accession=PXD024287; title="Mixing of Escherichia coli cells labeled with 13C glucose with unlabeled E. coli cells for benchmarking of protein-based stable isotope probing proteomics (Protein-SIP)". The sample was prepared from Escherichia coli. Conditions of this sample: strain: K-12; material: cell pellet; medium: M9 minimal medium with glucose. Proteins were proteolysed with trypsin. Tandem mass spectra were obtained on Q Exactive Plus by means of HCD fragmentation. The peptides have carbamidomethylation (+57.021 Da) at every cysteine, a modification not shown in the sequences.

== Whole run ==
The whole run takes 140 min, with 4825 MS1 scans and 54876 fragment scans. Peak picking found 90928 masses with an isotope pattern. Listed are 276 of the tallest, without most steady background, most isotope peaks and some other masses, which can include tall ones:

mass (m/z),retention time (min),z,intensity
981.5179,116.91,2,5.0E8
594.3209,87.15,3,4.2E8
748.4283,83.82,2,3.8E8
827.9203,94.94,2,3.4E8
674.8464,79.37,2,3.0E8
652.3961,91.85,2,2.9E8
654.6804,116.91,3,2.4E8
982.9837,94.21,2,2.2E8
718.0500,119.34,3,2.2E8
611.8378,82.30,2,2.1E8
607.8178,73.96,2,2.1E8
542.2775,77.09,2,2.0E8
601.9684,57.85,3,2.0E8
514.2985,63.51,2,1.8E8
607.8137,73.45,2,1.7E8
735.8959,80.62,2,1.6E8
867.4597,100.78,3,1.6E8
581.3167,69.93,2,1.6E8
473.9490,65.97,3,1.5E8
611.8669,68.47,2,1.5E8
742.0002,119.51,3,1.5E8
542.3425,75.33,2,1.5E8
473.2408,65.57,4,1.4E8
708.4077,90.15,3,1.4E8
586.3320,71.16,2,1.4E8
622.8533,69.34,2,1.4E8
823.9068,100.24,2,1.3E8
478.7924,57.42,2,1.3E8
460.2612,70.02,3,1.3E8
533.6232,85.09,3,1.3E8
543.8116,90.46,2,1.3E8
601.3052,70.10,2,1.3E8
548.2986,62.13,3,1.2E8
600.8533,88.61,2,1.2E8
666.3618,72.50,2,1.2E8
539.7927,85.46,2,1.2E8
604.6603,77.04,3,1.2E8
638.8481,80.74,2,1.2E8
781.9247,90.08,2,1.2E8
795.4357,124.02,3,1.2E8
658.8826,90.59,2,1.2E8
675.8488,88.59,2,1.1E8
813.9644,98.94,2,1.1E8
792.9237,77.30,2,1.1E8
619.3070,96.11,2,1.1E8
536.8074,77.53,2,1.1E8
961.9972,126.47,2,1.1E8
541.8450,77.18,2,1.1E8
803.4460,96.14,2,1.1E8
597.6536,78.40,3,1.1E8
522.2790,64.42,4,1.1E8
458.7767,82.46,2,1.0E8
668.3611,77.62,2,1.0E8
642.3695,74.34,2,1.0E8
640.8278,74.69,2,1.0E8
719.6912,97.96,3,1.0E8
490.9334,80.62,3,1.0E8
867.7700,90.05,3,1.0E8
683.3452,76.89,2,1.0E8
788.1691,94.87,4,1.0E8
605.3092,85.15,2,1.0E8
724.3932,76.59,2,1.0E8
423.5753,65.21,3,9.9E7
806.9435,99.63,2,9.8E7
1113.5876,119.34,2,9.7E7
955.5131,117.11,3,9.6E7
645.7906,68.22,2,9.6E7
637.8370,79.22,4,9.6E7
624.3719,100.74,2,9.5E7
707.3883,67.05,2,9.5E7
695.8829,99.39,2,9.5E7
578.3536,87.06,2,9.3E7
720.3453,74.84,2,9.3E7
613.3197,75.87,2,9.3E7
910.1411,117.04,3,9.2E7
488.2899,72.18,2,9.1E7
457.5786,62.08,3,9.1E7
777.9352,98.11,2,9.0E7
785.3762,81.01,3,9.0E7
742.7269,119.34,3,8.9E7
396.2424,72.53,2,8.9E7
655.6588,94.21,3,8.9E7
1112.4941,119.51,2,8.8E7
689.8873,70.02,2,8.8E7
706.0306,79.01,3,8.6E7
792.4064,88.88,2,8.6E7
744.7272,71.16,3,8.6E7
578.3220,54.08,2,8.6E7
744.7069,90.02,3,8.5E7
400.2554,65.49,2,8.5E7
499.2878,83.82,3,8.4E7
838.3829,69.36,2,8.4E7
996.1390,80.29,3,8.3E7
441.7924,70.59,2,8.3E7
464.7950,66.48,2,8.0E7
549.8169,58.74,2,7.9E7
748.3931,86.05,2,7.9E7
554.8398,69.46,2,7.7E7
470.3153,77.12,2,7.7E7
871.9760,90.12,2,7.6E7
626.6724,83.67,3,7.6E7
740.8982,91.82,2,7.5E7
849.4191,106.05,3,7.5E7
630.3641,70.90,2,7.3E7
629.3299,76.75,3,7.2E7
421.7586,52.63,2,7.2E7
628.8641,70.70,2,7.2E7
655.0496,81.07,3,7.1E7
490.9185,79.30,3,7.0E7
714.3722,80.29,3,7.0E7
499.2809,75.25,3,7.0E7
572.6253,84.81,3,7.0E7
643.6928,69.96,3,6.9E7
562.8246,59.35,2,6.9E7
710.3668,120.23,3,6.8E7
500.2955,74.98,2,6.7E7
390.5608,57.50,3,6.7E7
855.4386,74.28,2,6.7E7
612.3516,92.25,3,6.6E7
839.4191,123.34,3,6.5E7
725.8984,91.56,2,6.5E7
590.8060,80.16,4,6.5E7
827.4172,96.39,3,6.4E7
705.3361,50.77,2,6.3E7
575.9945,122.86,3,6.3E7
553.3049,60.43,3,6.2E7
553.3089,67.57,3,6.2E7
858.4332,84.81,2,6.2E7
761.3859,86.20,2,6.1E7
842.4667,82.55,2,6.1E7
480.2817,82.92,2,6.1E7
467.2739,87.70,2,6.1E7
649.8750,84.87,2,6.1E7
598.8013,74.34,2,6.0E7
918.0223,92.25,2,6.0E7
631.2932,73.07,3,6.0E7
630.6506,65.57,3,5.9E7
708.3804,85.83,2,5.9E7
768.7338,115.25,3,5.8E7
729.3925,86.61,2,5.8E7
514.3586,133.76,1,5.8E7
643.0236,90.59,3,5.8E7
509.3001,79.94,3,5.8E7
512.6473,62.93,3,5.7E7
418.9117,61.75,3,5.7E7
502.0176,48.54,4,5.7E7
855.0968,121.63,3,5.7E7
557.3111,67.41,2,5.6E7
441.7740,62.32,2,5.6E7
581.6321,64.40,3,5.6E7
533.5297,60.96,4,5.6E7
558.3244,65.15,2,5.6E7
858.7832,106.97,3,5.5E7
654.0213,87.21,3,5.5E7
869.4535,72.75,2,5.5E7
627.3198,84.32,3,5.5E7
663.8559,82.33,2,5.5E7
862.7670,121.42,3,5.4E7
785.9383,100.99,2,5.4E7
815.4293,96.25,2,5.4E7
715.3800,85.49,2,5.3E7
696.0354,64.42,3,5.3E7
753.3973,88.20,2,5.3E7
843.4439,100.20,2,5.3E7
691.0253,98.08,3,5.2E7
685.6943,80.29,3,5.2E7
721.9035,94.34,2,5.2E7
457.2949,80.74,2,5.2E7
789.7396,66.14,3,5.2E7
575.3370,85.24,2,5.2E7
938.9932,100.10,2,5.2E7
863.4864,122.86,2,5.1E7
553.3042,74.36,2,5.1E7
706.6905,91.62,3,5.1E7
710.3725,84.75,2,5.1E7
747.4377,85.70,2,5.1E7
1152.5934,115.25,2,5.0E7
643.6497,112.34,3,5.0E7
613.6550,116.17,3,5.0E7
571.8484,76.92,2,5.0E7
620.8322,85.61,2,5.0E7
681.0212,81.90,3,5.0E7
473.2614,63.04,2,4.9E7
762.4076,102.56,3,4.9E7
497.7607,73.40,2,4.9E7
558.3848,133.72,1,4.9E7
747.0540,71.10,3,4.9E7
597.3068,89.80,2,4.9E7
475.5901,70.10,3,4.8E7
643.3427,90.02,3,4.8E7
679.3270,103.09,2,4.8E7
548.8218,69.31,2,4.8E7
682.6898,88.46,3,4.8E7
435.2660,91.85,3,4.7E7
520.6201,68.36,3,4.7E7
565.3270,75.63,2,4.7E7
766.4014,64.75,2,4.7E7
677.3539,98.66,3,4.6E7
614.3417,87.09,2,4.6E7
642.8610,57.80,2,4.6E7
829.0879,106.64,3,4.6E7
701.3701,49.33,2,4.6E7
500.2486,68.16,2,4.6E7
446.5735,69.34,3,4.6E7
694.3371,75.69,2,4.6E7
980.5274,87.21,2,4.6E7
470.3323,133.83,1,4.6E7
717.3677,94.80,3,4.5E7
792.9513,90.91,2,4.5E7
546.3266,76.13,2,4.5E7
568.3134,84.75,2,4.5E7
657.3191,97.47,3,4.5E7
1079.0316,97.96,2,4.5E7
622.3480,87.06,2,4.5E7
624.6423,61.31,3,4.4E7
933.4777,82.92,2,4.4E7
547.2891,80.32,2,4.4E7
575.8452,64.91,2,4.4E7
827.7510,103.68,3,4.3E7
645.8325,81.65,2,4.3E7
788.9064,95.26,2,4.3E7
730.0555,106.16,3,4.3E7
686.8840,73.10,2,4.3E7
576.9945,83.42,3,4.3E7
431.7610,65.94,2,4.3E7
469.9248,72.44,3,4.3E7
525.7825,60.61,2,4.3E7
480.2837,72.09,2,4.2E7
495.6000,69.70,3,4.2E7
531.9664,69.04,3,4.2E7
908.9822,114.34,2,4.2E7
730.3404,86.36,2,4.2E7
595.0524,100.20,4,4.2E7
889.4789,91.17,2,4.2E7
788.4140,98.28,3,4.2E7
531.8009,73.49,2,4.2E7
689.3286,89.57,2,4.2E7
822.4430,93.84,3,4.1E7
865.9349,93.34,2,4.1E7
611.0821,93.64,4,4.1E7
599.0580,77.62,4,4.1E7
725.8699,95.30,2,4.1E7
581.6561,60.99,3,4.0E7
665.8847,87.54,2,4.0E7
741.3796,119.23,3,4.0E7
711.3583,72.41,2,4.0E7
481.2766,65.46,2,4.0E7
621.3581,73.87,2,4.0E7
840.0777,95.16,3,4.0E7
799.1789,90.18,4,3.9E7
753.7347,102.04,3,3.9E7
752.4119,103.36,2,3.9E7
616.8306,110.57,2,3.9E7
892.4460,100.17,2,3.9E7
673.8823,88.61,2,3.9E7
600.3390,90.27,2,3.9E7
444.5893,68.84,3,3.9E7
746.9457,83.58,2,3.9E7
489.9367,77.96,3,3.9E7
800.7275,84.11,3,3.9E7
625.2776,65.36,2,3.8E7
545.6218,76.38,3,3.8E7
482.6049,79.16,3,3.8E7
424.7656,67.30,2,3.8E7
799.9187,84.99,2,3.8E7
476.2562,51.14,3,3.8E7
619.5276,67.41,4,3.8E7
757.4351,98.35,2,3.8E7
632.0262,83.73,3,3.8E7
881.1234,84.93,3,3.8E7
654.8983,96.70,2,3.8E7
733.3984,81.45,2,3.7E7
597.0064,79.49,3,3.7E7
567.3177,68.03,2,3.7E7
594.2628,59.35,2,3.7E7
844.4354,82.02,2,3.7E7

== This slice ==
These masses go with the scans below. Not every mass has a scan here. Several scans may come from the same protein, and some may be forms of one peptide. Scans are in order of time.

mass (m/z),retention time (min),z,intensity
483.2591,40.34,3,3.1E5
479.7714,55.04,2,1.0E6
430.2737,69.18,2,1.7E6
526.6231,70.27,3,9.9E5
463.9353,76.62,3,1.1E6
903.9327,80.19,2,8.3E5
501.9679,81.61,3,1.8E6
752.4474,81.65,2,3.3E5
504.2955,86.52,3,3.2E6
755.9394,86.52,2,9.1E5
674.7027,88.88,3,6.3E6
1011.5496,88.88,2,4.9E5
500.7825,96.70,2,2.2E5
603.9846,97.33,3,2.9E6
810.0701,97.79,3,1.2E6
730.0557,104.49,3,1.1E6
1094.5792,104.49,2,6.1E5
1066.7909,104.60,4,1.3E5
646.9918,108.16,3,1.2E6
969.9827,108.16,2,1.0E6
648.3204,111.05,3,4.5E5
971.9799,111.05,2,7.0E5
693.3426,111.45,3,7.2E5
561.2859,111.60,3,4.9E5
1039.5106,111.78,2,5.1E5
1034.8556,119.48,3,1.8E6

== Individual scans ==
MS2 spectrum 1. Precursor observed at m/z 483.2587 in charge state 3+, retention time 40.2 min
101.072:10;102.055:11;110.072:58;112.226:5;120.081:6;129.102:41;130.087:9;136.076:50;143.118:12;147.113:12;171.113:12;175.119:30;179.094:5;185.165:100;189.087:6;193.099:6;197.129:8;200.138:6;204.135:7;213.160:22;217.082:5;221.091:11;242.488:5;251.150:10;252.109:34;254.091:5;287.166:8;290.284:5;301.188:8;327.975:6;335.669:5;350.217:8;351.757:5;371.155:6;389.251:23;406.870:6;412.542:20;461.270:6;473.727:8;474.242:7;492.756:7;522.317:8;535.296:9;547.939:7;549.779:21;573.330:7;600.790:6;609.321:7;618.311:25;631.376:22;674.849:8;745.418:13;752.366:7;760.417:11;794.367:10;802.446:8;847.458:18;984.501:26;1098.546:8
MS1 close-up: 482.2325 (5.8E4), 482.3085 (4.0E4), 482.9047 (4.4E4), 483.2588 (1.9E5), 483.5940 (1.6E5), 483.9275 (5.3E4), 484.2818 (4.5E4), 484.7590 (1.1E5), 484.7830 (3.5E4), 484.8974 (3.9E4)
Call: VLHNHSEELTLR (confidence 99%)
Protein: DNA polymerase I (polA, P00582)
Peak annotations: 185.17 [a2], 110.07 [Imm-H], 252.11 [internal-HN], 175.12 [y1], 984.50 [y8], 618.31 [y10^2+], 389.25 [y3], 213.16 [b2], 631.38 [y5], 549.78 [y9^2+], 412.54 [y10^3+], 847.46 [y7], 102.06 [Imm-E], 760.42 [y6], 251.15 [internal-LH], 674.85 [y11^2+], 350.22 [b3], 1098.55 [y9], 473.73 [b8^2+], 492.76 [y8^2+], 189.09 [internal-SE-CO], 335.67 [b6-H2O^2+], 217.08 [internal-SE]

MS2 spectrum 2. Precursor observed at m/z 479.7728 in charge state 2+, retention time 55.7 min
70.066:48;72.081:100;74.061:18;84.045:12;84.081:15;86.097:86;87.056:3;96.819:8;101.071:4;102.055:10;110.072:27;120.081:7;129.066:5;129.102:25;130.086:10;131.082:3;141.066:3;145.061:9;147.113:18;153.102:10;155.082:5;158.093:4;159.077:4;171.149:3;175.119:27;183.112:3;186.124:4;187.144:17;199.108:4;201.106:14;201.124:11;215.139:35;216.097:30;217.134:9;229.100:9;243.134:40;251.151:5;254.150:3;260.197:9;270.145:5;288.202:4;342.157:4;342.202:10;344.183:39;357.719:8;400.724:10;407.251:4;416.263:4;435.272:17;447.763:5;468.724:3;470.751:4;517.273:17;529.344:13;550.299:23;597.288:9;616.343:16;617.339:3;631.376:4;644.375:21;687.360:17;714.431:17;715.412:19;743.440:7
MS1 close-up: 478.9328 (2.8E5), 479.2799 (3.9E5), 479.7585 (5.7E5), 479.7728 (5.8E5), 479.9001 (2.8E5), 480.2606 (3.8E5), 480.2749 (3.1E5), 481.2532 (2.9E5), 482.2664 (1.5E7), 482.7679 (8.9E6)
Call: TNVDLQIR (confidence 90%)
Protein: Biotin carboxylase (accC, Q8X9B6)
Peak annotations: 72.08 [Imm-V], 86.10 [Imm-L/I], 216.10 [b2], 175.12 [y1], 644.38 [y5], 74.06 [a1], 529.34 [y4], 84.05 [Imm-Q-NH3], 743.44 [y6], 416.26 [y3], 101.07 [Imm-Q], 288.20 [y2], 158.09 [y1-NH3], 87.06 [Imm-N]
Another precursor seems to contribute: LEVVVNER, charge 2, m/z 479.27; its peaks: 243.13 [b2], 342.20 [b3], 517.27 [y4], 616.34 [y5], 715.41 [y6]

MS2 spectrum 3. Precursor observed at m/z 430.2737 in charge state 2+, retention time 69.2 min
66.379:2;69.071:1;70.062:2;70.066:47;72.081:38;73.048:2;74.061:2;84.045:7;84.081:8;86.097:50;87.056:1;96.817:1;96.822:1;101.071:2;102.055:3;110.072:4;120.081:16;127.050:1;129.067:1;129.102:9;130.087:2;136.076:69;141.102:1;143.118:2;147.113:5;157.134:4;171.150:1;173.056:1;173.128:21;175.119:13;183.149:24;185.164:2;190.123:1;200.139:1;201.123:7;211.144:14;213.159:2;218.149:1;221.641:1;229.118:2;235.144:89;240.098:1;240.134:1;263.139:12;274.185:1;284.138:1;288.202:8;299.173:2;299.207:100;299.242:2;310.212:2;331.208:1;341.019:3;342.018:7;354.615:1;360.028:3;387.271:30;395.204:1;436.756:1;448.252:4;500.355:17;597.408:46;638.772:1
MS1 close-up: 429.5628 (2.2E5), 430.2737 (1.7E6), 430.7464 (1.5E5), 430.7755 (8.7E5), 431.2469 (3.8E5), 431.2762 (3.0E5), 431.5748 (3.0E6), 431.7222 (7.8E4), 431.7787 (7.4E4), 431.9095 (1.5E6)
Call: YVPLVLR (confidence 90%)
Protein: N-methyl-L-tryptophan oxidase (solA, P40874)
Peak annotations: 299.21 [y5^2+], 235.14 [a2], 136.08 [Imm-Y], 86.10 [Imm-L/I], 70.07 [Imm-P], 597.41 [y5], 72.08 [Imm-V], 387.27 [y3], 183.15 [internal-PL-CO], 500.36 [y4], 211.14 [internal-PL], 175.12 [y1], 263.14 [b2], 288.20 [y2], 310.21 [internal-VPL], 185.16 [internal-LV-CO], 213.16 [internal-LV]

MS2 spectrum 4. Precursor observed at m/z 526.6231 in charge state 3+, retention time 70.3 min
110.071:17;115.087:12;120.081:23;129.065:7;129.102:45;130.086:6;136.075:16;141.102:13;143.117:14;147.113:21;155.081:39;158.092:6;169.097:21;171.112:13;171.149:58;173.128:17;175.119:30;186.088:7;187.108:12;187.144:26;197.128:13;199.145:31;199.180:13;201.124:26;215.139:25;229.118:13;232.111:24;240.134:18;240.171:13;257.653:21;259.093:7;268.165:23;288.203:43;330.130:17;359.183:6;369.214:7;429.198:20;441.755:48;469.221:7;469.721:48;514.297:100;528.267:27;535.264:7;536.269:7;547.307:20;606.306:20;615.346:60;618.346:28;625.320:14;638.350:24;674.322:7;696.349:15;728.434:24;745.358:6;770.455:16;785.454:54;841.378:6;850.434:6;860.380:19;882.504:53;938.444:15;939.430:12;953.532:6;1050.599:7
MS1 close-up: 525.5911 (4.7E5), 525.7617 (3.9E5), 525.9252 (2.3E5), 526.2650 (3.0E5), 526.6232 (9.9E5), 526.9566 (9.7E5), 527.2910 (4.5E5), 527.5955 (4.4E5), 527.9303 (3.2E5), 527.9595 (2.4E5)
Call: VVEEAPAPGITPELR (confidence 99%)
Protein: Biotin carboxylase (accC, Q8X9B6)
Peak annotations: 514.30 [y4], 615.35 [y5], 171.15 [a2], 785.45 [y7], 882.50 [y8], 441.76 [y8^2+], 288.20 [y2], 155.08 [internal-PG], 199.15 [b2], 175.12 [y1], 528.27 [b5], 187.14 [internal-IT-CO], 201.12 [internal-VE-CO], 215.14 [internal-IT], 728.43 [y6], 268.17 [internal-PGI], 169.10 [internal-AP], 257.65 [y4^2+], 429.20 [internal-VEEA], 240.13 [internal-APA], 330.13 [internal-EEA], 696.35 [b7], 625.32 [b6], 143.12 [internal-GI-CO], 171.11 [internal-GI], 197.13 [internal-IT-H2O], 229.12 [internal-VE], 141.10 [internal-AP-CO], 369.21 [internal-PGIT], 259.09 [internal-EE], 1050.60 [y10], 953.53 [y9], 158.09 [y1-NH3], 850.43 [b9]

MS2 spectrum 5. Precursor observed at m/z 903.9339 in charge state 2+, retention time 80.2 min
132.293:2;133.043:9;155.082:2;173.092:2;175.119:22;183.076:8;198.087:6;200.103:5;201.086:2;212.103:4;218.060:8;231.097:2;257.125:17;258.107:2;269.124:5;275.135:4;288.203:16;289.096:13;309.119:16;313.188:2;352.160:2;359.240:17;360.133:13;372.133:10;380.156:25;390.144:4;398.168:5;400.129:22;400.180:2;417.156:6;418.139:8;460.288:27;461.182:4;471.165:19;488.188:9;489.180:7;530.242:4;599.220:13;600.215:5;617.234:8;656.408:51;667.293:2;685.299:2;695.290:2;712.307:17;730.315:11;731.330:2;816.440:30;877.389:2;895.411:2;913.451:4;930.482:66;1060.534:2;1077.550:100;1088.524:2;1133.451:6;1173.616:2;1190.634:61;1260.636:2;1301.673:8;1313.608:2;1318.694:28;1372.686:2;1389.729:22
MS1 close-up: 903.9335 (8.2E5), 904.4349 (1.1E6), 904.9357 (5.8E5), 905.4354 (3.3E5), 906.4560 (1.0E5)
Call: EAGCAQLFNCPVTAIR (confidence 99%)
Protein: N-methyl-L-tryptophan oxidase (solA, P40874)
Peak annotations: 1077.55 [y9], 930.48 [y8], 1190.63 [y10], 656.41 [y6], 816.44 [y7], 1318.69 [y11], 460.29 [y4], 400.13 [b4-H2O], 175.12 [y1], 1389.73 [y12], 471.17 [b5-H2O], 712.31 [b7-H2O], 359.24 [y3], 288.20 [y2], 360.13 [internal-CAQ], 599.22 [b6-H2O], 289.10 [internal-AGC], 730.32 [b7], 372.13 [internal-NCP], 133.04 [Imm-C(cam)], 617.23 [b6], 218.06 [internal-GC], 418.14 [b4], 183.08 [b2-H2O], 1301.67 [y11-NH3], 489.18 [b5], 1133.45 [b10-H2O], 417.16 [internal-GCAQ], 200.10 [internal-AQ], 461.18 [a5], 913.45 [y8-NH3], 390.14 [a4], 258.11 [b3], 201.09 [b2], 877.39 [b8], 1173.62 [y10-NH3], 173.09 [a2], 313.19 [internal-AQL]

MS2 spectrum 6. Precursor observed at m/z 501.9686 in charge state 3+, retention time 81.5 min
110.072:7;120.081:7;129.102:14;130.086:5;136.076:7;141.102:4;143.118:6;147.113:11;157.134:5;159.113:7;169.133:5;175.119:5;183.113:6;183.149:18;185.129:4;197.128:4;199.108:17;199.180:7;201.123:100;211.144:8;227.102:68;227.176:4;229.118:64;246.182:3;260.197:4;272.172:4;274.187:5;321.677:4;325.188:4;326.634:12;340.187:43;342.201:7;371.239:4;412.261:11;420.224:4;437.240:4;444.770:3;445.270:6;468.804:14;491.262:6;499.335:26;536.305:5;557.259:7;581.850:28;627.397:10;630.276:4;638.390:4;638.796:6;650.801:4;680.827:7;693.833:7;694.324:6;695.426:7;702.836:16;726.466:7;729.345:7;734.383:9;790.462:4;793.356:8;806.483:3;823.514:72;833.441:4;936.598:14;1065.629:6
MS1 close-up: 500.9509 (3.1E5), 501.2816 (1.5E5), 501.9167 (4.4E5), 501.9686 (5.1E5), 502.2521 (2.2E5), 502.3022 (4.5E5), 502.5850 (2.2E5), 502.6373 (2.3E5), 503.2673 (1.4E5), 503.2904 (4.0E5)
Call: DLLPELPVQPVRK (confidence 99%)
Protein: N-methyl-L-tryptophan oxidase (solA, P40874)
Peak annotations: 201.12 [a2], 823.51 [y7], 227.10 [internal-PE], 229.12 [b2], 340.19 [internal-LPE], 581.85 [y10^2+], 499.34 [y4], 183.15 [internal-LP-CO], 199.11 [internal-PE-CO], 468.80 [y8^2+], 129.10 [y1-H2O], 936.60 [y8], 412.26 [y7^2+], 147.11 [y1], 627.40 [y5], 211.14 [internal-LP], 199.18 [internal-LL-CO], 342.20 [b3], 726.47 [y6], 130.09 [y1-NH3], 536.31 [internal-PELPV], 169.13 [internal-PV-CO], 197.13 [internal-PV], 437.24 [internal-PELP], 325.19 [internal-PVQ], 638.39 [y11^2+], 227.18 [internal-LL], 806.48 [y7-NH3]

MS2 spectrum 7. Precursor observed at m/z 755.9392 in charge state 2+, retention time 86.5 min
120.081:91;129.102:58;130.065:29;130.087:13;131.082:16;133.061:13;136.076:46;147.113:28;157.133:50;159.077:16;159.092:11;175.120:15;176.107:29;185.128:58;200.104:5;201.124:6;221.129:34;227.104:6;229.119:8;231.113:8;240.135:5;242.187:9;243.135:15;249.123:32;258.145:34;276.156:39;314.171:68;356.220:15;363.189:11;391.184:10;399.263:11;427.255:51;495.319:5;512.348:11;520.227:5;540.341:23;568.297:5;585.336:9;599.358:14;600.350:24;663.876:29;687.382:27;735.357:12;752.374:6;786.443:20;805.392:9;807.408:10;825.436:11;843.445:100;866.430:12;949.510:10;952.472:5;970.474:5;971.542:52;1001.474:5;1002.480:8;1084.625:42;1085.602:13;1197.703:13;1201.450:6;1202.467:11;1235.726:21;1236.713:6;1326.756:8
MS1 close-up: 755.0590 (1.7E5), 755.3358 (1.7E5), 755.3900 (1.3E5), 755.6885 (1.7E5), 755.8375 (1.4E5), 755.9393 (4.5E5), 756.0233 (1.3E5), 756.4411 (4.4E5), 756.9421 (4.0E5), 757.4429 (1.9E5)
Call: ALELLKPLLEDEK (confidence 99%)
Protein: DNA polymerase I (polA, P00582)
Peak annotations: 843.45 [y7], 314.17 [b3], 185.13 [b2], 129.10 [y1-H2O], 971.54 [y8], 427.26 [b4], 157.13 [a2], 1084.63 [y9], 276.16 [y2], 258.15 [y2-H2O], 663.88 [y11^2+], 147.11 [y1], 540.34 [b5], 1235.73 [b11], 243.14 [internal-LE], 356.22 [internal-LEL], 599.36 [y10^2+], 1197.70 [y10], 130.09 [y1-NH3], 825.44 [y7-H2O], 512.35 [a5], 399.26 [a4], 391.18 [y3], 242.19 [internal-LK], 1326.76 [y11], 568.30 [internal-PLLED], 520.23 [y4]

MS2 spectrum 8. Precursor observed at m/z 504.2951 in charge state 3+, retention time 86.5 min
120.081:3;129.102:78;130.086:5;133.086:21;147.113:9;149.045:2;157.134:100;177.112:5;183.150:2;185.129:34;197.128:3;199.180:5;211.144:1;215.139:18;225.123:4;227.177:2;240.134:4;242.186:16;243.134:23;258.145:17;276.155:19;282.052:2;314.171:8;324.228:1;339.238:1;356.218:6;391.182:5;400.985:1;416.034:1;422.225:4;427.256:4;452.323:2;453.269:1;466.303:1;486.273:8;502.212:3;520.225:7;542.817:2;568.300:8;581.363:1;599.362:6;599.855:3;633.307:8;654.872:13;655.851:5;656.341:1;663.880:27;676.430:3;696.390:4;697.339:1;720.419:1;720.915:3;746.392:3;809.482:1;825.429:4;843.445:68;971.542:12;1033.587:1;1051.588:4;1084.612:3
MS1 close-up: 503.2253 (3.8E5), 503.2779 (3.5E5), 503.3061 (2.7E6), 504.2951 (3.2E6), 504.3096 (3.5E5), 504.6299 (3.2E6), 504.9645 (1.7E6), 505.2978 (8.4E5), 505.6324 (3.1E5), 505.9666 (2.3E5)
Same neutral mass as scan 7, at another charge and at about the same time. The peaks in common include that scan's y1, y2, y3, y4, y7, y8, y10^2+ and y11^2+.
Call: ALELLKPLLEDEK (confidence 99%)
Protein: DNA polymerase I (polA, P00582)
Peak annotations: 157.13 [a2], 129.10 [y1-H2O], 843.45 [y7], 185.13 [b2], 663.88 [y11^2+], 243.13 [internal-LE], 276.16 [y2], 215.14 [internal-LE-CO], 258.15 [y2-H2O], 242.19 [internal-LK], 654.87 [y11-H2O^2+], 971.54 [y8], 147.11 [y1], 314.17 [b3], 568.30 [internal-PLLED], 486.27 [y8^2+], 633.31 [y5], 520.23 [y4], 356.22 [internal-LEL], 599.36 [y10^2+], 199.18 [internal-LL-CO], 130.09 [y1-NH3], 391.18 [y3], 422.23 [y7^2+], 825.43 [y7-H2O], 427.26 [b4], 225.12 [internal-LE-H2O], 746.39 [y6], 502.21 [y4-H2O], 542.82 [y9^2+], 183.15 [internal-PL-CO], 227.18 [internal-LL], 452.32 [internal-LLKP], 211.14 [internal-PL], 697.34 [internal-PLLEDE], 720.42 [y12^2+], 324.23 [internal-PLL], 453.27 [internal-PLLE], 339.24 [internal-LKP]

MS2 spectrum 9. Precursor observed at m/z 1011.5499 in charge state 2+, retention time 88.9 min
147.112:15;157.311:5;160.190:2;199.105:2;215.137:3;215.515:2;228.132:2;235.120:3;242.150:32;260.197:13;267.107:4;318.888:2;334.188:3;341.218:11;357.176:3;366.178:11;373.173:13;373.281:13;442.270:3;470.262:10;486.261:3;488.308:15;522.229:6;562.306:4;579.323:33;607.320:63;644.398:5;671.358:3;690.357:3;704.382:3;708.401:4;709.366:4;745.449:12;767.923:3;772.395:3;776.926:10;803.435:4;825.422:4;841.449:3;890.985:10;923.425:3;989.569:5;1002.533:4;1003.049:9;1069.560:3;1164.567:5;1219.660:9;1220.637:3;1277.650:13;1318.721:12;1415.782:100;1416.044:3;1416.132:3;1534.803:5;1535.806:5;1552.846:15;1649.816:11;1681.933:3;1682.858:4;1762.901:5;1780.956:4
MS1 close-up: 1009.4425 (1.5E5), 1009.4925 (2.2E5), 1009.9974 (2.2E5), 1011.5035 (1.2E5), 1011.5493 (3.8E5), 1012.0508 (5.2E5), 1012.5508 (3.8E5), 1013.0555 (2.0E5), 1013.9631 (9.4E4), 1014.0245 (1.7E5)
Call: IQVEHPVTEMITGVDLIK (confidence 99%)
Protein: Biotin carboxylase (accC, Q8X9B6)
Peak annotations: 1415.78 [y13], 607.32 [b5], 579.32 [a5], 242.15 [b2], 1552.85 [y14], 147.11 [y1], 488.31 [y4], 373.17 [internal-TGVD], 1277.65 [b11], 260.20 [y2], 373.28 [y3], 745.45 [y7], 1318.72 [y12], 1649.82 [b15], 341.22 [b3], 366.18 [internal-VEH], 890.99 [y16^2+], 776.93 [y14^2+], 470.26 [b4], 1219.66 [y11], 1003.05 [precursor-NH3^2+], 644.40 [y6], 1535.81 [y14-NH3], 989.57 [y9], 1164.57 [b10], 1534.80 [b14], 1762.90 [b16], 1780.96 [y16], 709.37 [b13-H2O^2+], 825.42 [b15^2+], 803.44 [b7], 267.11 [internal-EH], 1002.53 [precursor-H2O^2+], 708.40 [y13^2+], 704.38 [b6], 767.92 [y14-H2O^2+], 357.18 [internal-QVE], 841.45 [y15^2+], 334.19 [internal-HPV], 235.12 [internal-HP], 215.14 [internal-IT]

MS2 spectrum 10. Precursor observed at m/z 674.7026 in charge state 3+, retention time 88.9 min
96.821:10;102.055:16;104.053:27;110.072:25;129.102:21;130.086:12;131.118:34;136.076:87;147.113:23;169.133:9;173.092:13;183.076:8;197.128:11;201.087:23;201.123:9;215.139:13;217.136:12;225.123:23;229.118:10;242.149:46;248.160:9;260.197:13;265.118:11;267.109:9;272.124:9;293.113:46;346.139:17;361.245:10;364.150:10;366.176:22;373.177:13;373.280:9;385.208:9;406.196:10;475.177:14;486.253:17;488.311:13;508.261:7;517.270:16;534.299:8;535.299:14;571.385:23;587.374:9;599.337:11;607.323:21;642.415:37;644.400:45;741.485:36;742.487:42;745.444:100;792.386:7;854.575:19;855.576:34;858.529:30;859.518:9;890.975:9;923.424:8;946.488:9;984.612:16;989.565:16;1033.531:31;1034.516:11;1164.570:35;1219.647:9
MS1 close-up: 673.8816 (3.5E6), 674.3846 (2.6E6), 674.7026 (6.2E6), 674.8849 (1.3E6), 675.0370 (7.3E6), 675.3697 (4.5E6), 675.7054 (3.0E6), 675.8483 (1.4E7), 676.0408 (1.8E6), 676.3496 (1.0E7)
Same neutral mass as scan 9, in a different charge state and at about the same time. Recurring here: that scan's y2, y3, y4, y6, y7, y9, y11 and y16^2+.
Call: IQVEHPVTEMITGVDLIK (confidence 99%)
Protein: Biotin carboxylase (accC, Q8X9B6)
Peak annotations: 745.44 [y7], 242.15 [b2], 644.40 [y6], 1164.57 [b10], 1033.53 [b9], 858.53 [y8], 104.05 [Imm-M], 110.07 [Imm-H], 147.11 [y1], 225.12 [b2-NH3], 366.18 [internal-VEH], 607.32 [b5], 129.10 [y1-H2O], 102.06 [Imm-E], 517.27 [b9^2+], 989.57 [y9], 215.14 [internal-IT], 488.31 [y4], 260.20 [y2], 130.09 [y1-NH3], 197.13 [internal-PV], 229.12 [internal-VE], 201.12 [internal-VT], 267.11 [internal-EH], 946.49 [y17-NH3^2+], 890.98 [y16^2+], 587.37 [y5], 385.21 [internal-GVDL], 272.12 [internal-GVD], 169.13 [internal-PV-CO], 1219.65 [y11], 373.28 [y3], 508.26 [b9-H2O^2+]
Another precursor seems to contribute: EAYELVAPILTK, charge 2, m/z 673.88; its peaks: 201.09 [b2], 248.16 [y2], 361.25 [y3], 364.15 [b3], 642.42 [y6], 741.49 [y7], 854.58 [y8]

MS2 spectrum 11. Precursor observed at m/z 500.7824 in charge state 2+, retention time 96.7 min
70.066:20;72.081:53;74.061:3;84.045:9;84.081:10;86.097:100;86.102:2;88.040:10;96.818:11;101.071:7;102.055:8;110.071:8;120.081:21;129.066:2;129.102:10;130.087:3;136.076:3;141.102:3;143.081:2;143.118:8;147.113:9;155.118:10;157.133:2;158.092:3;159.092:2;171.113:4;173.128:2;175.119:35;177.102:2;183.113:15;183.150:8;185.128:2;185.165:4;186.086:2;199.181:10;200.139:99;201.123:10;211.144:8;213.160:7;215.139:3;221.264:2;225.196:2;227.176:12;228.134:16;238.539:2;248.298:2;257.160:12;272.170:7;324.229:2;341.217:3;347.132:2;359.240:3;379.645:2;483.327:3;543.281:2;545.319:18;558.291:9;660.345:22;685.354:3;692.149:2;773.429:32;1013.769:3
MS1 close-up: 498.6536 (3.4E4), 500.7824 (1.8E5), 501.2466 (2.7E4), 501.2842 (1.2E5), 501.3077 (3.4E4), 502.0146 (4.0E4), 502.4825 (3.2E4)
Call: NILDWALR (confidence 99%)
Protein: Uncharacterized protein YegU (yegU, P76418)
Peak annotations: 86.10 [Imm-L/I], 200.14 [a2], 175.12 [y1], 773.43 [y6], 660.35 [y5], 545.32 [y4], 228.13 [b2], 227.18 [internal-IL], 88.04 [Imm-D], 199.18 [internal-IL-CO], 359.24 [y3], 158.09 [y1-NH3], 341.22 [b3], 157.13 [internal-AL-CO], 159.09 [Imm-W], 185.13 [internal-AL]

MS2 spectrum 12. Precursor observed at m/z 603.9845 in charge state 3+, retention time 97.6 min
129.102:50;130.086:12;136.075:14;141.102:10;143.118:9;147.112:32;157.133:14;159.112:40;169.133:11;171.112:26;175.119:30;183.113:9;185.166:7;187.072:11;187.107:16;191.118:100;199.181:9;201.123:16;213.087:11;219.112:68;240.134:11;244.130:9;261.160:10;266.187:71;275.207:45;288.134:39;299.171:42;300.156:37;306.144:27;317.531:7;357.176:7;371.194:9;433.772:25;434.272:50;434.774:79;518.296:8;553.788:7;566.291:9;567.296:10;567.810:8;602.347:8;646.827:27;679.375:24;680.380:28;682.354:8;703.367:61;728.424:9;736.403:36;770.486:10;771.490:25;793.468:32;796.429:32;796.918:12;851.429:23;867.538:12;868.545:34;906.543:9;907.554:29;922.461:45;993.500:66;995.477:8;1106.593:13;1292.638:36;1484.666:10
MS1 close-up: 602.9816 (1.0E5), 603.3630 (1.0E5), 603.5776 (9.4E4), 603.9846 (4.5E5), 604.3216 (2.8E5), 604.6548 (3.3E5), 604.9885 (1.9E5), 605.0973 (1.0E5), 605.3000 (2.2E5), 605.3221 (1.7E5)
Call: FASVLGEIAADFAQDKK (confidence 99%)
Protein: N-methyl-L-tryptophan oxidase (solA, P40874)
Peak annotations: 191.12 [a2], 219.11 [b2], 993.50 [y9], 703.37 [y13^2+], 129.10 [y1-H2O], 275.21 [y2], 922.46 [y8], 288.13 [b3-H2O], 300.16 [internal-LGE], 736.40 [y6], 1292.64 [b13], 147.11 [y1], 646.83 [y12^2+], 306.14 [b3], 171.11 [internal-LG], 851.43 [y7], 187.11 [y3-NH3^2+], 1106.59 [y10], 130.09 [y1-NH3], 187.07 [internal-GE], 371.19 [internal-GEIA], 143.12 [internal-LG-CO], 244.13 [internal-DK], 518.30 [b5], 553.79 [y10^2+]

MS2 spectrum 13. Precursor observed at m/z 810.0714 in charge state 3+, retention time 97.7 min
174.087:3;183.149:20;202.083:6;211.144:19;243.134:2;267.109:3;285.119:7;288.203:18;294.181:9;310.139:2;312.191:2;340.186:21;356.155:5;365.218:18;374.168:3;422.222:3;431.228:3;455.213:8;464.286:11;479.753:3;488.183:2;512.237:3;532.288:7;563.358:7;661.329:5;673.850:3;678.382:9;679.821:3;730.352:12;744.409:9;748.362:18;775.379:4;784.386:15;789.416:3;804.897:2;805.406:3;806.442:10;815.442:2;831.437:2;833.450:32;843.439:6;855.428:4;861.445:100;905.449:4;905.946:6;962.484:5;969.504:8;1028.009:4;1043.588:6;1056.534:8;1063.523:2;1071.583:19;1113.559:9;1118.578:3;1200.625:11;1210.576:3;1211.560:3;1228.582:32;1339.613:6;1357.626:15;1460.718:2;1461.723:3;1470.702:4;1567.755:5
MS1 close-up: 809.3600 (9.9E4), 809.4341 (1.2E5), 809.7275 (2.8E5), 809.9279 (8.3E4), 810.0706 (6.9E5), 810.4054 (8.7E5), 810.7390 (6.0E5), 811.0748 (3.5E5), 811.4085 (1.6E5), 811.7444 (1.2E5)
Call: no reliable match

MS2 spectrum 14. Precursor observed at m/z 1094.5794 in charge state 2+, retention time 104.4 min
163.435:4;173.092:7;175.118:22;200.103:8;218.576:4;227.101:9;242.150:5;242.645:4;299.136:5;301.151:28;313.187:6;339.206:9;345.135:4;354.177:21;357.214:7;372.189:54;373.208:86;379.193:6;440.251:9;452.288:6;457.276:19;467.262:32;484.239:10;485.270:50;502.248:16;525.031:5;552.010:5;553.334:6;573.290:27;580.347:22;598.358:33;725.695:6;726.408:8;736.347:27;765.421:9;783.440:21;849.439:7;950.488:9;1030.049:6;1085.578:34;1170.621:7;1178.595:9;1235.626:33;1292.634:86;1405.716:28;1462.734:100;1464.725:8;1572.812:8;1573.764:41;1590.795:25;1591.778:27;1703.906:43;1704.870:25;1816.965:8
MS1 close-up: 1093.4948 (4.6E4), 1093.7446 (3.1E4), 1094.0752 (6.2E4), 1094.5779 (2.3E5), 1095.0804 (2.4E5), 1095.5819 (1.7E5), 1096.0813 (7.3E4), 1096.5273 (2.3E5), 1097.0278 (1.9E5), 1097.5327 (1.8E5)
Call: TAQALLQGLGGLDTLYAEPEK (confidence 99%)
Protein: DNA polymerase I (polA, P00582)
Peak annotations: 1462.73 [y14], 373.21 [y3], 1292.63 [y12], 372.19 [b4], 485.27 [b5], 1703.91 [y16], 1573.76 [y15-NH3], 1085.58 [precursor-H2O^2+], 598.36 [b6], 1235.63 [y11], 467.26 [b5-H2O], 1405.72 [y13], 301.15 [b3], 736.35 [y6], 573.29 [y5], 1590.80 [y15], 580.35 [b6-H2O], 354.18 [b4-H2O], 783.44 [b8], 457.28 [a5], 502.25 [y4], 484.24 [y4-H2O], 227.10 [internal-EP], 950.49 [y8], 765.42 [b8-H2O], 1178.60 [y10], 1816.97 [y17], 1572.81 [y15-H2O], 200.10 [internal-AQ], 726.41 [b7], 173.09 [b2], 849.44 [y7], 313.19 [internal-QAL], 242.15 [internal-LQ]

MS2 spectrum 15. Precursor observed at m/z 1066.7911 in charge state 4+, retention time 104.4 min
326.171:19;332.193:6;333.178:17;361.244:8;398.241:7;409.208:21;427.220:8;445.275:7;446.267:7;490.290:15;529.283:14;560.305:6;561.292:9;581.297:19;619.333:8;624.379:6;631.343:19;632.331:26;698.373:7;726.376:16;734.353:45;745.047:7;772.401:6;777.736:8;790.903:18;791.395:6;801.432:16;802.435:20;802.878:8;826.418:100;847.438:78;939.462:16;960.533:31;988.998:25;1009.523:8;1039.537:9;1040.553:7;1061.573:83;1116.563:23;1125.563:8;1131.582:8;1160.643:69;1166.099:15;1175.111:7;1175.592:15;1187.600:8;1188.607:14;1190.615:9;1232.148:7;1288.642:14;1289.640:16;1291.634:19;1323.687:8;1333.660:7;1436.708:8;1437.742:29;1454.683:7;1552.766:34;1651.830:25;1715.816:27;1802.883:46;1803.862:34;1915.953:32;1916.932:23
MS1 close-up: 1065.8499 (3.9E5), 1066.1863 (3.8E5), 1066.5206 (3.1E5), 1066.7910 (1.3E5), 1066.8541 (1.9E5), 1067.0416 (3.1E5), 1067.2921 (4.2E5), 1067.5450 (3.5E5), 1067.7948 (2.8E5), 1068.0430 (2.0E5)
Call: GAKPAAKPQETSVADEAPEVTATVISYDNYVTILDEETLK (confidence 99%)
Protein: DNA polymerase I (polA, P00582)
Peak annotations: 826.42 [b17^2+], 1061.57 [y9], 847.44 [y7], 1160.64 [y10], 1802.88 [y15], 734.35 [y6], 1552.77 [y13], 1915.95 [y16], 960.53 [y8], 1437.74 [y12], 1715.82 [y14], 989.00 [b20^2+], 1651.83 [b17], 1116.56 [b23-H2O^2+], 326.17 [internal-PEV], 790.90 [b16^2+], 726.38 [b15^2+], 939.46 [b19^2+], 1166.10 [b24-H2O^2+], 490.29 [y4], 1039.54 [b21^2+], 1125.56 [b23^2+], 619.33 [y5], 1323.69 [y11], 361.24 [y3], 427.22 [internal-PEVT], 1333.66 [y24-H2O^2+], 1175.11 [b24^2+], 624.38 [b7]

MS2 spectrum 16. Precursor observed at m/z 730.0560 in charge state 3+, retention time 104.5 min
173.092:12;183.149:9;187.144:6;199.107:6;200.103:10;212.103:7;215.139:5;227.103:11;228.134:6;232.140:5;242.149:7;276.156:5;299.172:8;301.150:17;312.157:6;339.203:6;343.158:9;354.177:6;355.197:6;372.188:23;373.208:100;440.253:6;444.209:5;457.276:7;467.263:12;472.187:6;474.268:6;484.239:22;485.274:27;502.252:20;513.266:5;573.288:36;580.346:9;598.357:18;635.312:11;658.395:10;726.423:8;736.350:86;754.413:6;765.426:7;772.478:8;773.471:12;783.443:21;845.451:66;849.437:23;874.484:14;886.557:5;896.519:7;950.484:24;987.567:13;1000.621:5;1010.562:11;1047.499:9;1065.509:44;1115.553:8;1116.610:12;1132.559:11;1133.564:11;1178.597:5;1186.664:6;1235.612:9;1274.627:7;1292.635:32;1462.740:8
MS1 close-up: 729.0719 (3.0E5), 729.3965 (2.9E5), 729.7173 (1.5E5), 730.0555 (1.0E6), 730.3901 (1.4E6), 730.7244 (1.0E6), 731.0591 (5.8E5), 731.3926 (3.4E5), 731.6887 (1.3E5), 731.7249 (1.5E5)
Same neutral mass as scan 14, in a different charge state and at about the same time. Recurring here: that scan's y5, y6, y7, y8, y10, y11, y12 and y14.
Call: TAQALLQGLGGLDTLYAEPEK (confidence 99%)
Protein: DNA polymerase I (polA, P00582)
Peak annotations: 373.21 [y3], 736.35 [y6], 1065.51 [y9], 573.29 [y5], 1292.64 [y12], 485.27 [b5], 950.48 [y8], 849.44 [y7], 372.19 [b4], 484.24 [y4-H2O], 783.44 [b8], 502.25 [y4], 598.36 [b6], 301.15 [b3], 467.26 [b5-H2O], 173.09 [b2], 227.10 [internal-EP], 1010.56 [b11], 200.10 [internal-AQ], 1235.61 [y11], 580.35 [b6-H2O], 1047.50 [y9-H2O], 343.16 [internal-GGLD], 726.42 [b7], 299.17 [internal-LQG], 1462.74 [y14], 896.52 [b9], 242.15 [internal-LQ], 765.43 [b8-H2O], 1274.63 [y12-H2O], 457.28 [a5], 187.14 [internal-TL-CO], 354.18 [b4-H2O], 199.11 [internal-EP-CO], 355.20 [y3-H2O], 228.13 [internal-GLG], 276.16 [y2], 1178.60 [y10], 215.14 [internal-TL]
Another precursor seems to contribute: NPMELTDVADLLK, charge 2, m/z 729.88; its peaks: 212.10 [b2], 472.19 [b4], 874.48 [y8], 987.57 [y9], 1116.61 [y10]

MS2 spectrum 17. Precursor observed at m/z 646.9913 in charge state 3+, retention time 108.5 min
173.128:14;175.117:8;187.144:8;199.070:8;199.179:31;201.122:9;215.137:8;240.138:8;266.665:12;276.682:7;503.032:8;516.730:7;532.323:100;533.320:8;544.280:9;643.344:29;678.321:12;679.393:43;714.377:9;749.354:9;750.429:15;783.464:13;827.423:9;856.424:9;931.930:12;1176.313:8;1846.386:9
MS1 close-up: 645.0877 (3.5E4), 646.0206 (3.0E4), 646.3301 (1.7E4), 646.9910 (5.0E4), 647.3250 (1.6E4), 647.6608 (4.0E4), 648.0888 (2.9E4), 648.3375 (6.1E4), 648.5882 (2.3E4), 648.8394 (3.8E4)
Call: VPFAEVASDGSEAFPFLR (confidence 90%)
Protein: N-methyl-L-tryptophan oxidase (solA, P40874)
Peak annotations: 532.32 [y4], 679.39 [y5], 643.34 [b6], 750.43 [y6], 266.67 [y4^2+], 714.38 [b7], 544.28 [b5], 175.12 [y1]

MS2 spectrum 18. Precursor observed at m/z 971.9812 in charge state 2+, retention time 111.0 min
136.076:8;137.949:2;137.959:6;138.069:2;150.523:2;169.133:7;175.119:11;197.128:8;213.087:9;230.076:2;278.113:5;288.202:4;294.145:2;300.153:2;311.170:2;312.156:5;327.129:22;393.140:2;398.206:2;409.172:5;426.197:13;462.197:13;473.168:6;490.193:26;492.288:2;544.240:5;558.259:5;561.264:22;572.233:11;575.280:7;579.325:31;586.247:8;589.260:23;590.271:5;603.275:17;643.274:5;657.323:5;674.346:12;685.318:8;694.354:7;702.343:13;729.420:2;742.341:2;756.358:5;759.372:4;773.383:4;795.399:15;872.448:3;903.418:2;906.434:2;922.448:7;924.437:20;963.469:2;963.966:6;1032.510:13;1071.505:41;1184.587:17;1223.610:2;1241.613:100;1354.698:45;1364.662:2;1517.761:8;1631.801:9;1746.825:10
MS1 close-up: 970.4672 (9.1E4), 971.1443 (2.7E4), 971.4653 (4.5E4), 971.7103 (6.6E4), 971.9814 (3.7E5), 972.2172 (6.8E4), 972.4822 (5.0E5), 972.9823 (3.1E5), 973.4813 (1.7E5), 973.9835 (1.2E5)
Call: VPDNYIGLFETDSGFLR (confidence 99%)
Protein: N-methyl-L-tryptophan oxidase (solA, P40874)
Peak annotations: 1241.61 [y11], 1354.70 [y12], 1071.51 [y9], 579.33 [y5], 490.19 [internal-PDNY], 589.26 [b5], 561.26 [a5], 327.13 [internal-PDN], 924.44 [y8], 603.28 [internal-PDNYI], 1184.59 [y10], 795.40 [y7], 426.20 [b4], 702.34 [b6], 674.35 [a6], 572.23 [b5-NH3], 175.12 [y1], 1746.83 [y15], 213.09 [internal-PD], 1631.80 [y14], 136.08 [Imm-Y], 685.32 [b6-NH3], 1517.76 [y13], 197.13 [b2], 169.13 [a2], 694.35 [y6], 922.45 [y16^2+], 312.16 [b3], 409.17 [b4-NH3], 278.11 [internal-NY], 759.37 [b7], 288.20 [y2], 872.45 [b8], 963.47 [precursor-NH3^2+], 742.34 [b7-NH3], 492.29 [y4], 393.14 [internal-DNY], 906.43 [y8-H2O], 1223.61 [y11-H2O], 230.08 [internal-DN], 294.15 [b3-H2O]

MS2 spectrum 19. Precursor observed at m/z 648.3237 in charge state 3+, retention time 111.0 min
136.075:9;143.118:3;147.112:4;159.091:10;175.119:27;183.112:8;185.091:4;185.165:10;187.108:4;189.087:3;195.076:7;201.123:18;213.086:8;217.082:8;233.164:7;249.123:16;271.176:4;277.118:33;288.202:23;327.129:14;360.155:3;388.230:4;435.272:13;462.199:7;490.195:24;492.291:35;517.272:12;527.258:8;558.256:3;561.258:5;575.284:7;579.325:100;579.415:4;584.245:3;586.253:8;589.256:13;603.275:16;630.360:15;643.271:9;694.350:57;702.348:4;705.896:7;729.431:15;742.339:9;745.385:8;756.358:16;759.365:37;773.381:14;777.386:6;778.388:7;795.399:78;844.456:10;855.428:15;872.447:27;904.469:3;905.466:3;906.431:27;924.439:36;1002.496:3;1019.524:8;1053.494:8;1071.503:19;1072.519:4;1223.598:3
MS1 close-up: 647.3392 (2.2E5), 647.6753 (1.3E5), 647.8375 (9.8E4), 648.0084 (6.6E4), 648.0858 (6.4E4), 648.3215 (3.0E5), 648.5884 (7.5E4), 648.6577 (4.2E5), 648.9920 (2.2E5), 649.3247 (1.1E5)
Same neutral mass as scan 18, in a different charge state and at about the same time. Shared peaks include that scan's y1, y2, y4, y5, y6, y7, y8 and y9.
Call: VPDNYIGLFETDSGFLR (confidence 99%)
Protein: N-methyl-L-tryptophan oxidase (solA, P40874)
Peak annotations: 579.33 [y5], 795.40 [y7], 694.35 [y6], 759.37 [b7], 924.44 [y8], 492.29 [y4], 277.12 [internal-FE], 175.12 [y1], 872.45 [b8], 906.43 [y8-H2O], 490.20 [internal-PDNY], 288.20 [y2], 1071.50 [y9], 603.28 [internal-PDNYI], 249.12 [internal-FE-CO], 855.43 [b8-NH3], 327.13 [internal-PDN], 589.26 [b5], 435.27 [y3], 844.46 [a8], 742.34 [b7-NH3], 136.08 [Imm-Y], 213.09 [internal-PD], 527.26 [y9-H2O^2+], 1019.52 [b9], 217.08 [internal-TD], 1053.49 [y9-H2O], 777.39 [y7-H2O], 702.35 [b6], 185.09 [internal-PD-CO], 271.18 [y2-NH3], 1223.60 [y11-H2O], 1002.50 [b9-NH3], 189.09 [internal-TD-CO]

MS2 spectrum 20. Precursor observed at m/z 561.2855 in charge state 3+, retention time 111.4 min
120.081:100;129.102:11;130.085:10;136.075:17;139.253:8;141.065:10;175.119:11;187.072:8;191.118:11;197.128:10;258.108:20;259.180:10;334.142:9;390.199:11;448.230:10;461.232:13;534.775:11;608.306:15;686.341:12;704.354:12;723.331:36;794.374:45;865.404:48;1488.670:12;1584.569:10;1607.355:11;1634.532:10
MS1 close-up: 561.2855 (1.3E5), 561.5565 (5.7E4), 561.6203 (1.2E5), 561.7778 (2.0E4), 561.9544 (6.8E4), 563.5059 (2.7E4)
Relative to scan 12, this peptide measures about 128.10 Da lighter. Shifted by that mass: scan 12's y6 to 608.31 (y5 here), y7 to 723.33 (y6 here), y8 to 794.37 (y7 here), y9 to 865.40 (y8 here).
Call: FASVLGEIAADFAQDK (confidence 90%)
Protein: N-methyl-L-tryptophan oxidase (solA, P40874)
Peak annotations: 120.08 [Imm-F], 865.40 [y8], 794.37 [y7], 723.33 [y6], 258.11 [internal-AAD], 608.31 [y5], 461.23 [y4], 686.34 [b7-H2O], 704.35 [b7], 390.20 [y3], 129.10 [y1-H2O], 191.12 [a2], 130.09 [y1-NH3], 334.14 [internal-ADF], 187.07 [internal-GE]

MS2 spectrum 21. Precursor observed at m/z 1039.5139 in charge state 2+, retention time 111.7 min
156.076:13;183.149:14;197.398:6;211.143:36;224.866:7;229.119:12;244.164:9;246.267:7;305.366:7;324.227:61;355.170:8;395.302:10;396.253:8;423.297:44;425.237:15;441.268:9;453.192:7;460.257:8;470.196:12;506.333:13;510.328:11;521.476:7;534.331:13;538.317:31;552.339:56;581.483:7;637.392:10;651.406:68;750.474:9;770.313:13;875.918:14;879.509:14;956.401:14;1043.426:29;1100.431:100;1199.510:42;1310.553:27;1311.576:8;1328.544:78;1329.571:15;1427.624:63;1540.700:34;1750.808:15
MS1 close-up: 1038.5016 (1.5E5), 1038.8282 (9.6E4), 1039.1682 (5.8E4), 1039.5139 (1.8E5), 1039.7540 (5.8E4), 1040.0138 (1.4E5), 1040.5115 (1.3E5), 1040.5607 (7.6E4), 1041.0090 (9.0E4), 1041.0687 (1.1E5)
Call: LDVPLLVEVGSGENWDQAH (confidence 99%)
Protein: DNA polymerase I (polA, P00582)
Peak annotations: 1100.43 [y10], 1328.54 [y12], 651.41 [b6], 1427.62 [y13], 324.23 [internal-PLL], 552.34 [internal-PLLVE], 423.30 [internal-VPLL], 1199.51 [y11], 211.14 [internal-PL], 1540.70 [y14], 538.32 [b5], 1043.43 [y9], 1310.55 [y12-H2O], 1750.81 [y16], 425.24 [b4], 875.92 [y16^2+], 956.40 [y8], 183.15 [internal-PL-CO], 879.51 [b8], 770.31 [y6], 156.08 [y1], 229.12 [b2], 470.20 [y4], 510.33 [a5], 750.47 [b7], 441.27 [internal-LVEV], 355.17 [y3]

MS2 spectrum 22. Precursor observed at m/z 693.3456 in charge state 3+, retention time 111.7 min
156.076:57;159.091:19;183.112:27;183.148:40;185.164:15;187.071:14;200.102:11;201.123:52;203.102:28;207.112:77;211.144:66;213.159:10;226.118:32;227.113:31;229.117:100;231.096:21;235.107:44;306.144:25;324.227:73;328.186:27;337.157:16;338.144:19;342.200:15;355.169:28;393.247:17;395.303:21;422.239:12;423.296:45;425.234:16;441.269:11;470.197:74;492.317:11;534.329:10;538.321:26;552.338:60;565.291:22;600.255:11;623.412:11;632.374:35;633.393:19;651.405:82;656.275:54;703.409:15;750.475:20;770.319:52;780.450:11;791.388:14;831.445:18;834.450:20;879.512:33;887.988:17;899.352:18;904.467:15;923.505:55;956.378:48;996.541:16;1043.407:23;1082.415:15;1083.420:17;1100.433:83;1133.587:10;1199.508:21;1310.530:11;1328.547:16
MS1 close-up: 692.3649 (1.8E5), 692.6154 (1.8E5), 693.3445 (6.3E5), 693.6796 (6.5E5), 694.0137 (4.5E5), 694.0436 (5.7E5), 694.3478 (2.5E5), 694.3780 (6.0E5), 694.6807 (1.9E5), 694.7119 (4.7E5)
The same neutral mass as scan 21, in a different charge state and at about the same time. Shared peaks include that scan's y1, y3, y4, y6, y9, y10, y11 and y12.
Call: LDVPLLVEVGSGENWDQAH (confidence 99%)
Protein: DNA polymerase I (polA, P00582)
Peak annotations: 229.12 [b2], 1100.43 [y10], 651.41 [b6], 470.20 [y4], 324.23 [internal-PLL], 211.14 [internal-PL], 552.34 [internal-PLLVE], 156.08 [y1], 656.28 [y5], 770.32 [y6], 201.12 [a2], 956.38 [y8], 423.30 [internal-VPLL], 183.15 [internal-PL-CO], 879.51 [b8], 227.11 [y2], 355.17 [y3], 328.19 [b3], 538.32 [b5], 1043.41 [y9], 1199.51 [y11], 750.48 [b7], 159.09 [Imm-W], 633.39 [b6-H2O], 338.14 [y3-NH3], 899.35 [y7], 1083.42 [y10-NH3], 425.23 [b4], 1328.55 [y12], 185.16 [internal-LV-CO], 1082.42 [y10-H2O], 342.20 [internal-LVE], 187.07 [internal-GE], 600.26 [y11^2+], 441.27 [internal-LVEV], 200.10 [internal-QA], 623.41 [a6], 1310.53 [y12-H2O], 213.16 [internal-LV]
Another precursor seems to contribute: AYALSEQLKEIMAPLFQK, charge 3, m/z 694.04; its peaks: 235.11 [b2], 306.14 [b3], 422.24 [y3], 632.37 [y5], 703.41 [y6], 834.45 [y7]

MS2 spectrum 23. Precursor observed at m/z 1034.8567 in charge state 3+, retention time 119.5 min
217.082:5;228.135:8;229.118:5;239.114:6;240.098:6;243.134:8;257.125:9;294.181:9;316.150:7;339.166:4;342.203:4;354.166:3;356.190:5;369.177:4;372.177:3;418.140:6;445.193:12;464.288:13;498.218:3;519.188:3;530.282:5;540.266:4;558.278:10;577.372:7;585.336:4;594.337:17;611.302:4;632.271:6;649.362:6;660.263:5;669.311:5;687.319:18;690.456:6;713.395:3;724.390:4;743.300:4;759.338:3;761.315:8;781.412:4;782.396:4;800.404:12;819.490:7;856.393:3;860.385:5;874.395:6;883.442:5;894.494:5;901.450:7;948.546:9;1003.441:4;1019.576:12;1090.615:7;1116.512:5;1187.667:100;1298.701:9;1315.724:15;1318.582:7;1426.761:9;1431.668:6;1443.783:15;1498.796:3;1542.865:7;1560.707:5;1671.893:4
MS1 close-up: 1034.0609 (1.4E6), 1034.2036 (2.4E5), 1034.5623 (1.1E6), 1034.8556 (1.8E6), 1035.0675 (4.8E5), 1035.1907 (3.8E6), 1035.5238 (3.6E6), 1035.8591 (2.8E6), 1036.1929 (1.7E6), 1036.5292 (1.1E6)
Call: TDVELELTCEQLEVQQPAAEELLGLFK (confidence 99%)
Protein: DNA polymerase I (polA, P00582)
Peak annotations: 1187.67 [y11], 687.32 [b6], 594.34 [y11^2+], 1315.72 [y12], 1443.78 [y13], 464.29 [y4], 800.40 [b7], 445.19 [b4], 1019.58 [y9], 558.28 [b5], 257.13 [internal-QQ], 1298.70 [y12-NH3], 948.55 [y8], 294.18 [y2], 1426.76 [y13-NH3], 243.13 [internal-EL], 228.14 [internal-VQ], 1318.58 [b11], 577.37 [y5], 1542.87 [y14], 1090.62 [y10], 316.15 [b3], 819.49 [y7], 901.45 [b8], 649.36 [y12-H2O^2+], 1431.67 [b12], 418.14 [internal-CEQ], 690.46 [y6], 883.44 [b8-H2O], 229.12 [internal-VE], 1560.71 [b13], 669.31 [b6-H2O], 217.08 [b2], 530.28 [a5], 782.40 [b7-H2O], 342.20 [internal-VEL], 540.27 [b5-H2O], 585.34 [y11-H2O^2+], 611.30 [internal-PAAEEL], 369.18 [internal-PAAE], 1671.89 [y15], 713.40 [y13-H2O^2+], 498.22 [internal-PAAEE], 519.19 [internal-TCEQ], 354.17 [internal-ELE-H2O], 372.18 [internal-ELE]

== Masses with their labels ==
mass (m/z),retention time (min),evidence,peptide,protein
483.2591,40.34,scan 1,VLHNHSEELTLR,polA
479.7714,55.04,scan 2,TNVDLQIR,accC
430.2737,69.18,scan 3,YVPLVLR,solA
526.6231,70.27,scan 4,VVEEAPAPGITPELR,accC
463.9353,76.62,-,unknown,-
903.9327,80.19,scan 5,EAGCAQLFNCPVTAIR,solA
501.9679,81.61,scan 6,DLLPELPVQPVRK,solA
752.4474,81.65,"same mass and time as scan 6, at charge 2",DLLPELPVQPVRK,solA
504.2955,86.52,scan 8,ALELLKPLLEDEK,polA
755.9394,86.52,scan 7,ALELLKPLLEDEK,polA
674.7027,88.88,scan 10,IQVEHPVTEMITGVDLIK,accC
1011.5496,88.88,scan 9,IQVEHPVTEMITGVDLIK,accC
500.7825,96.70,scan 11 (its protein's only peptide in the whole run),NILDWALR,yegU (rests on one peptide)
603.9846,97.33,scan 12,FASVLGEIAADFAQDKK,solA
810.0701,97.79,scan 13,unknown,-
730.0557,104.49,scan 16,TAQALLQGLGGLDTLYAEPEK,polA
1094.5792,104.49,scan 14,TAQALLQGLGGLDTLYAEPEK,polA
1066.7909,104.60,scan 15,GAKPAAKPQETSVADEAPEVTATVISYDNYVTILDEETLK,polA
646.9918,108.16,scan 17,VPFAEVASDGSEAFPFLR,solA
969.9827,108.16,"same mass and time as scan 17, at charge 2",VPFAEVASDGSEAFPFLR,solA
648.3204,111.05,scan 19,VPDNYIGLFETDSGFLR,solA
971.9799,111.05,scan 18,VPDNYIGLFETDSGFLR,solA
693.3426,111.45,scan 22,LDVPLLVEVGSGENWDQAH,polA
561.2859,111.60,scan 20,FASVLGEIAADFAQDK,solA
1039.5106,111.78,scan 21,LDVPLLVEVGSGENWDQAH,polA
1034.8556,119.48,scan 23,TDVELELTCEQLEVQQPAAEELLGLFK,polA

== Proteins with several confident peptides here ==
- Scans 1, 7, 8, 14, 15, 16, 21, 22 and 23: 6 peptides of DNA polymerase I (polA, P00582). These scans cover residues 200-220, 254-280, 301-340, 401-413, 551-562 and 910-928 of its 928 residues.
- Scans 2, 4, 9 and 10: 3 peptides of Biotin carboxylase (accC, Q8X9B6). These scans cover residues 239-253, 293-310 and 416-423 of its 449 residues.
- Scans 3, 5, 6, 12, 17, 18, 19 and 20: 7 peptides of N-methyl-L-tryptophan oxidase (solA, P40874). These scans cover residues 60-66, 131-147, 161-176, 206-218, 276-293 and 342-358 of its 372 residues.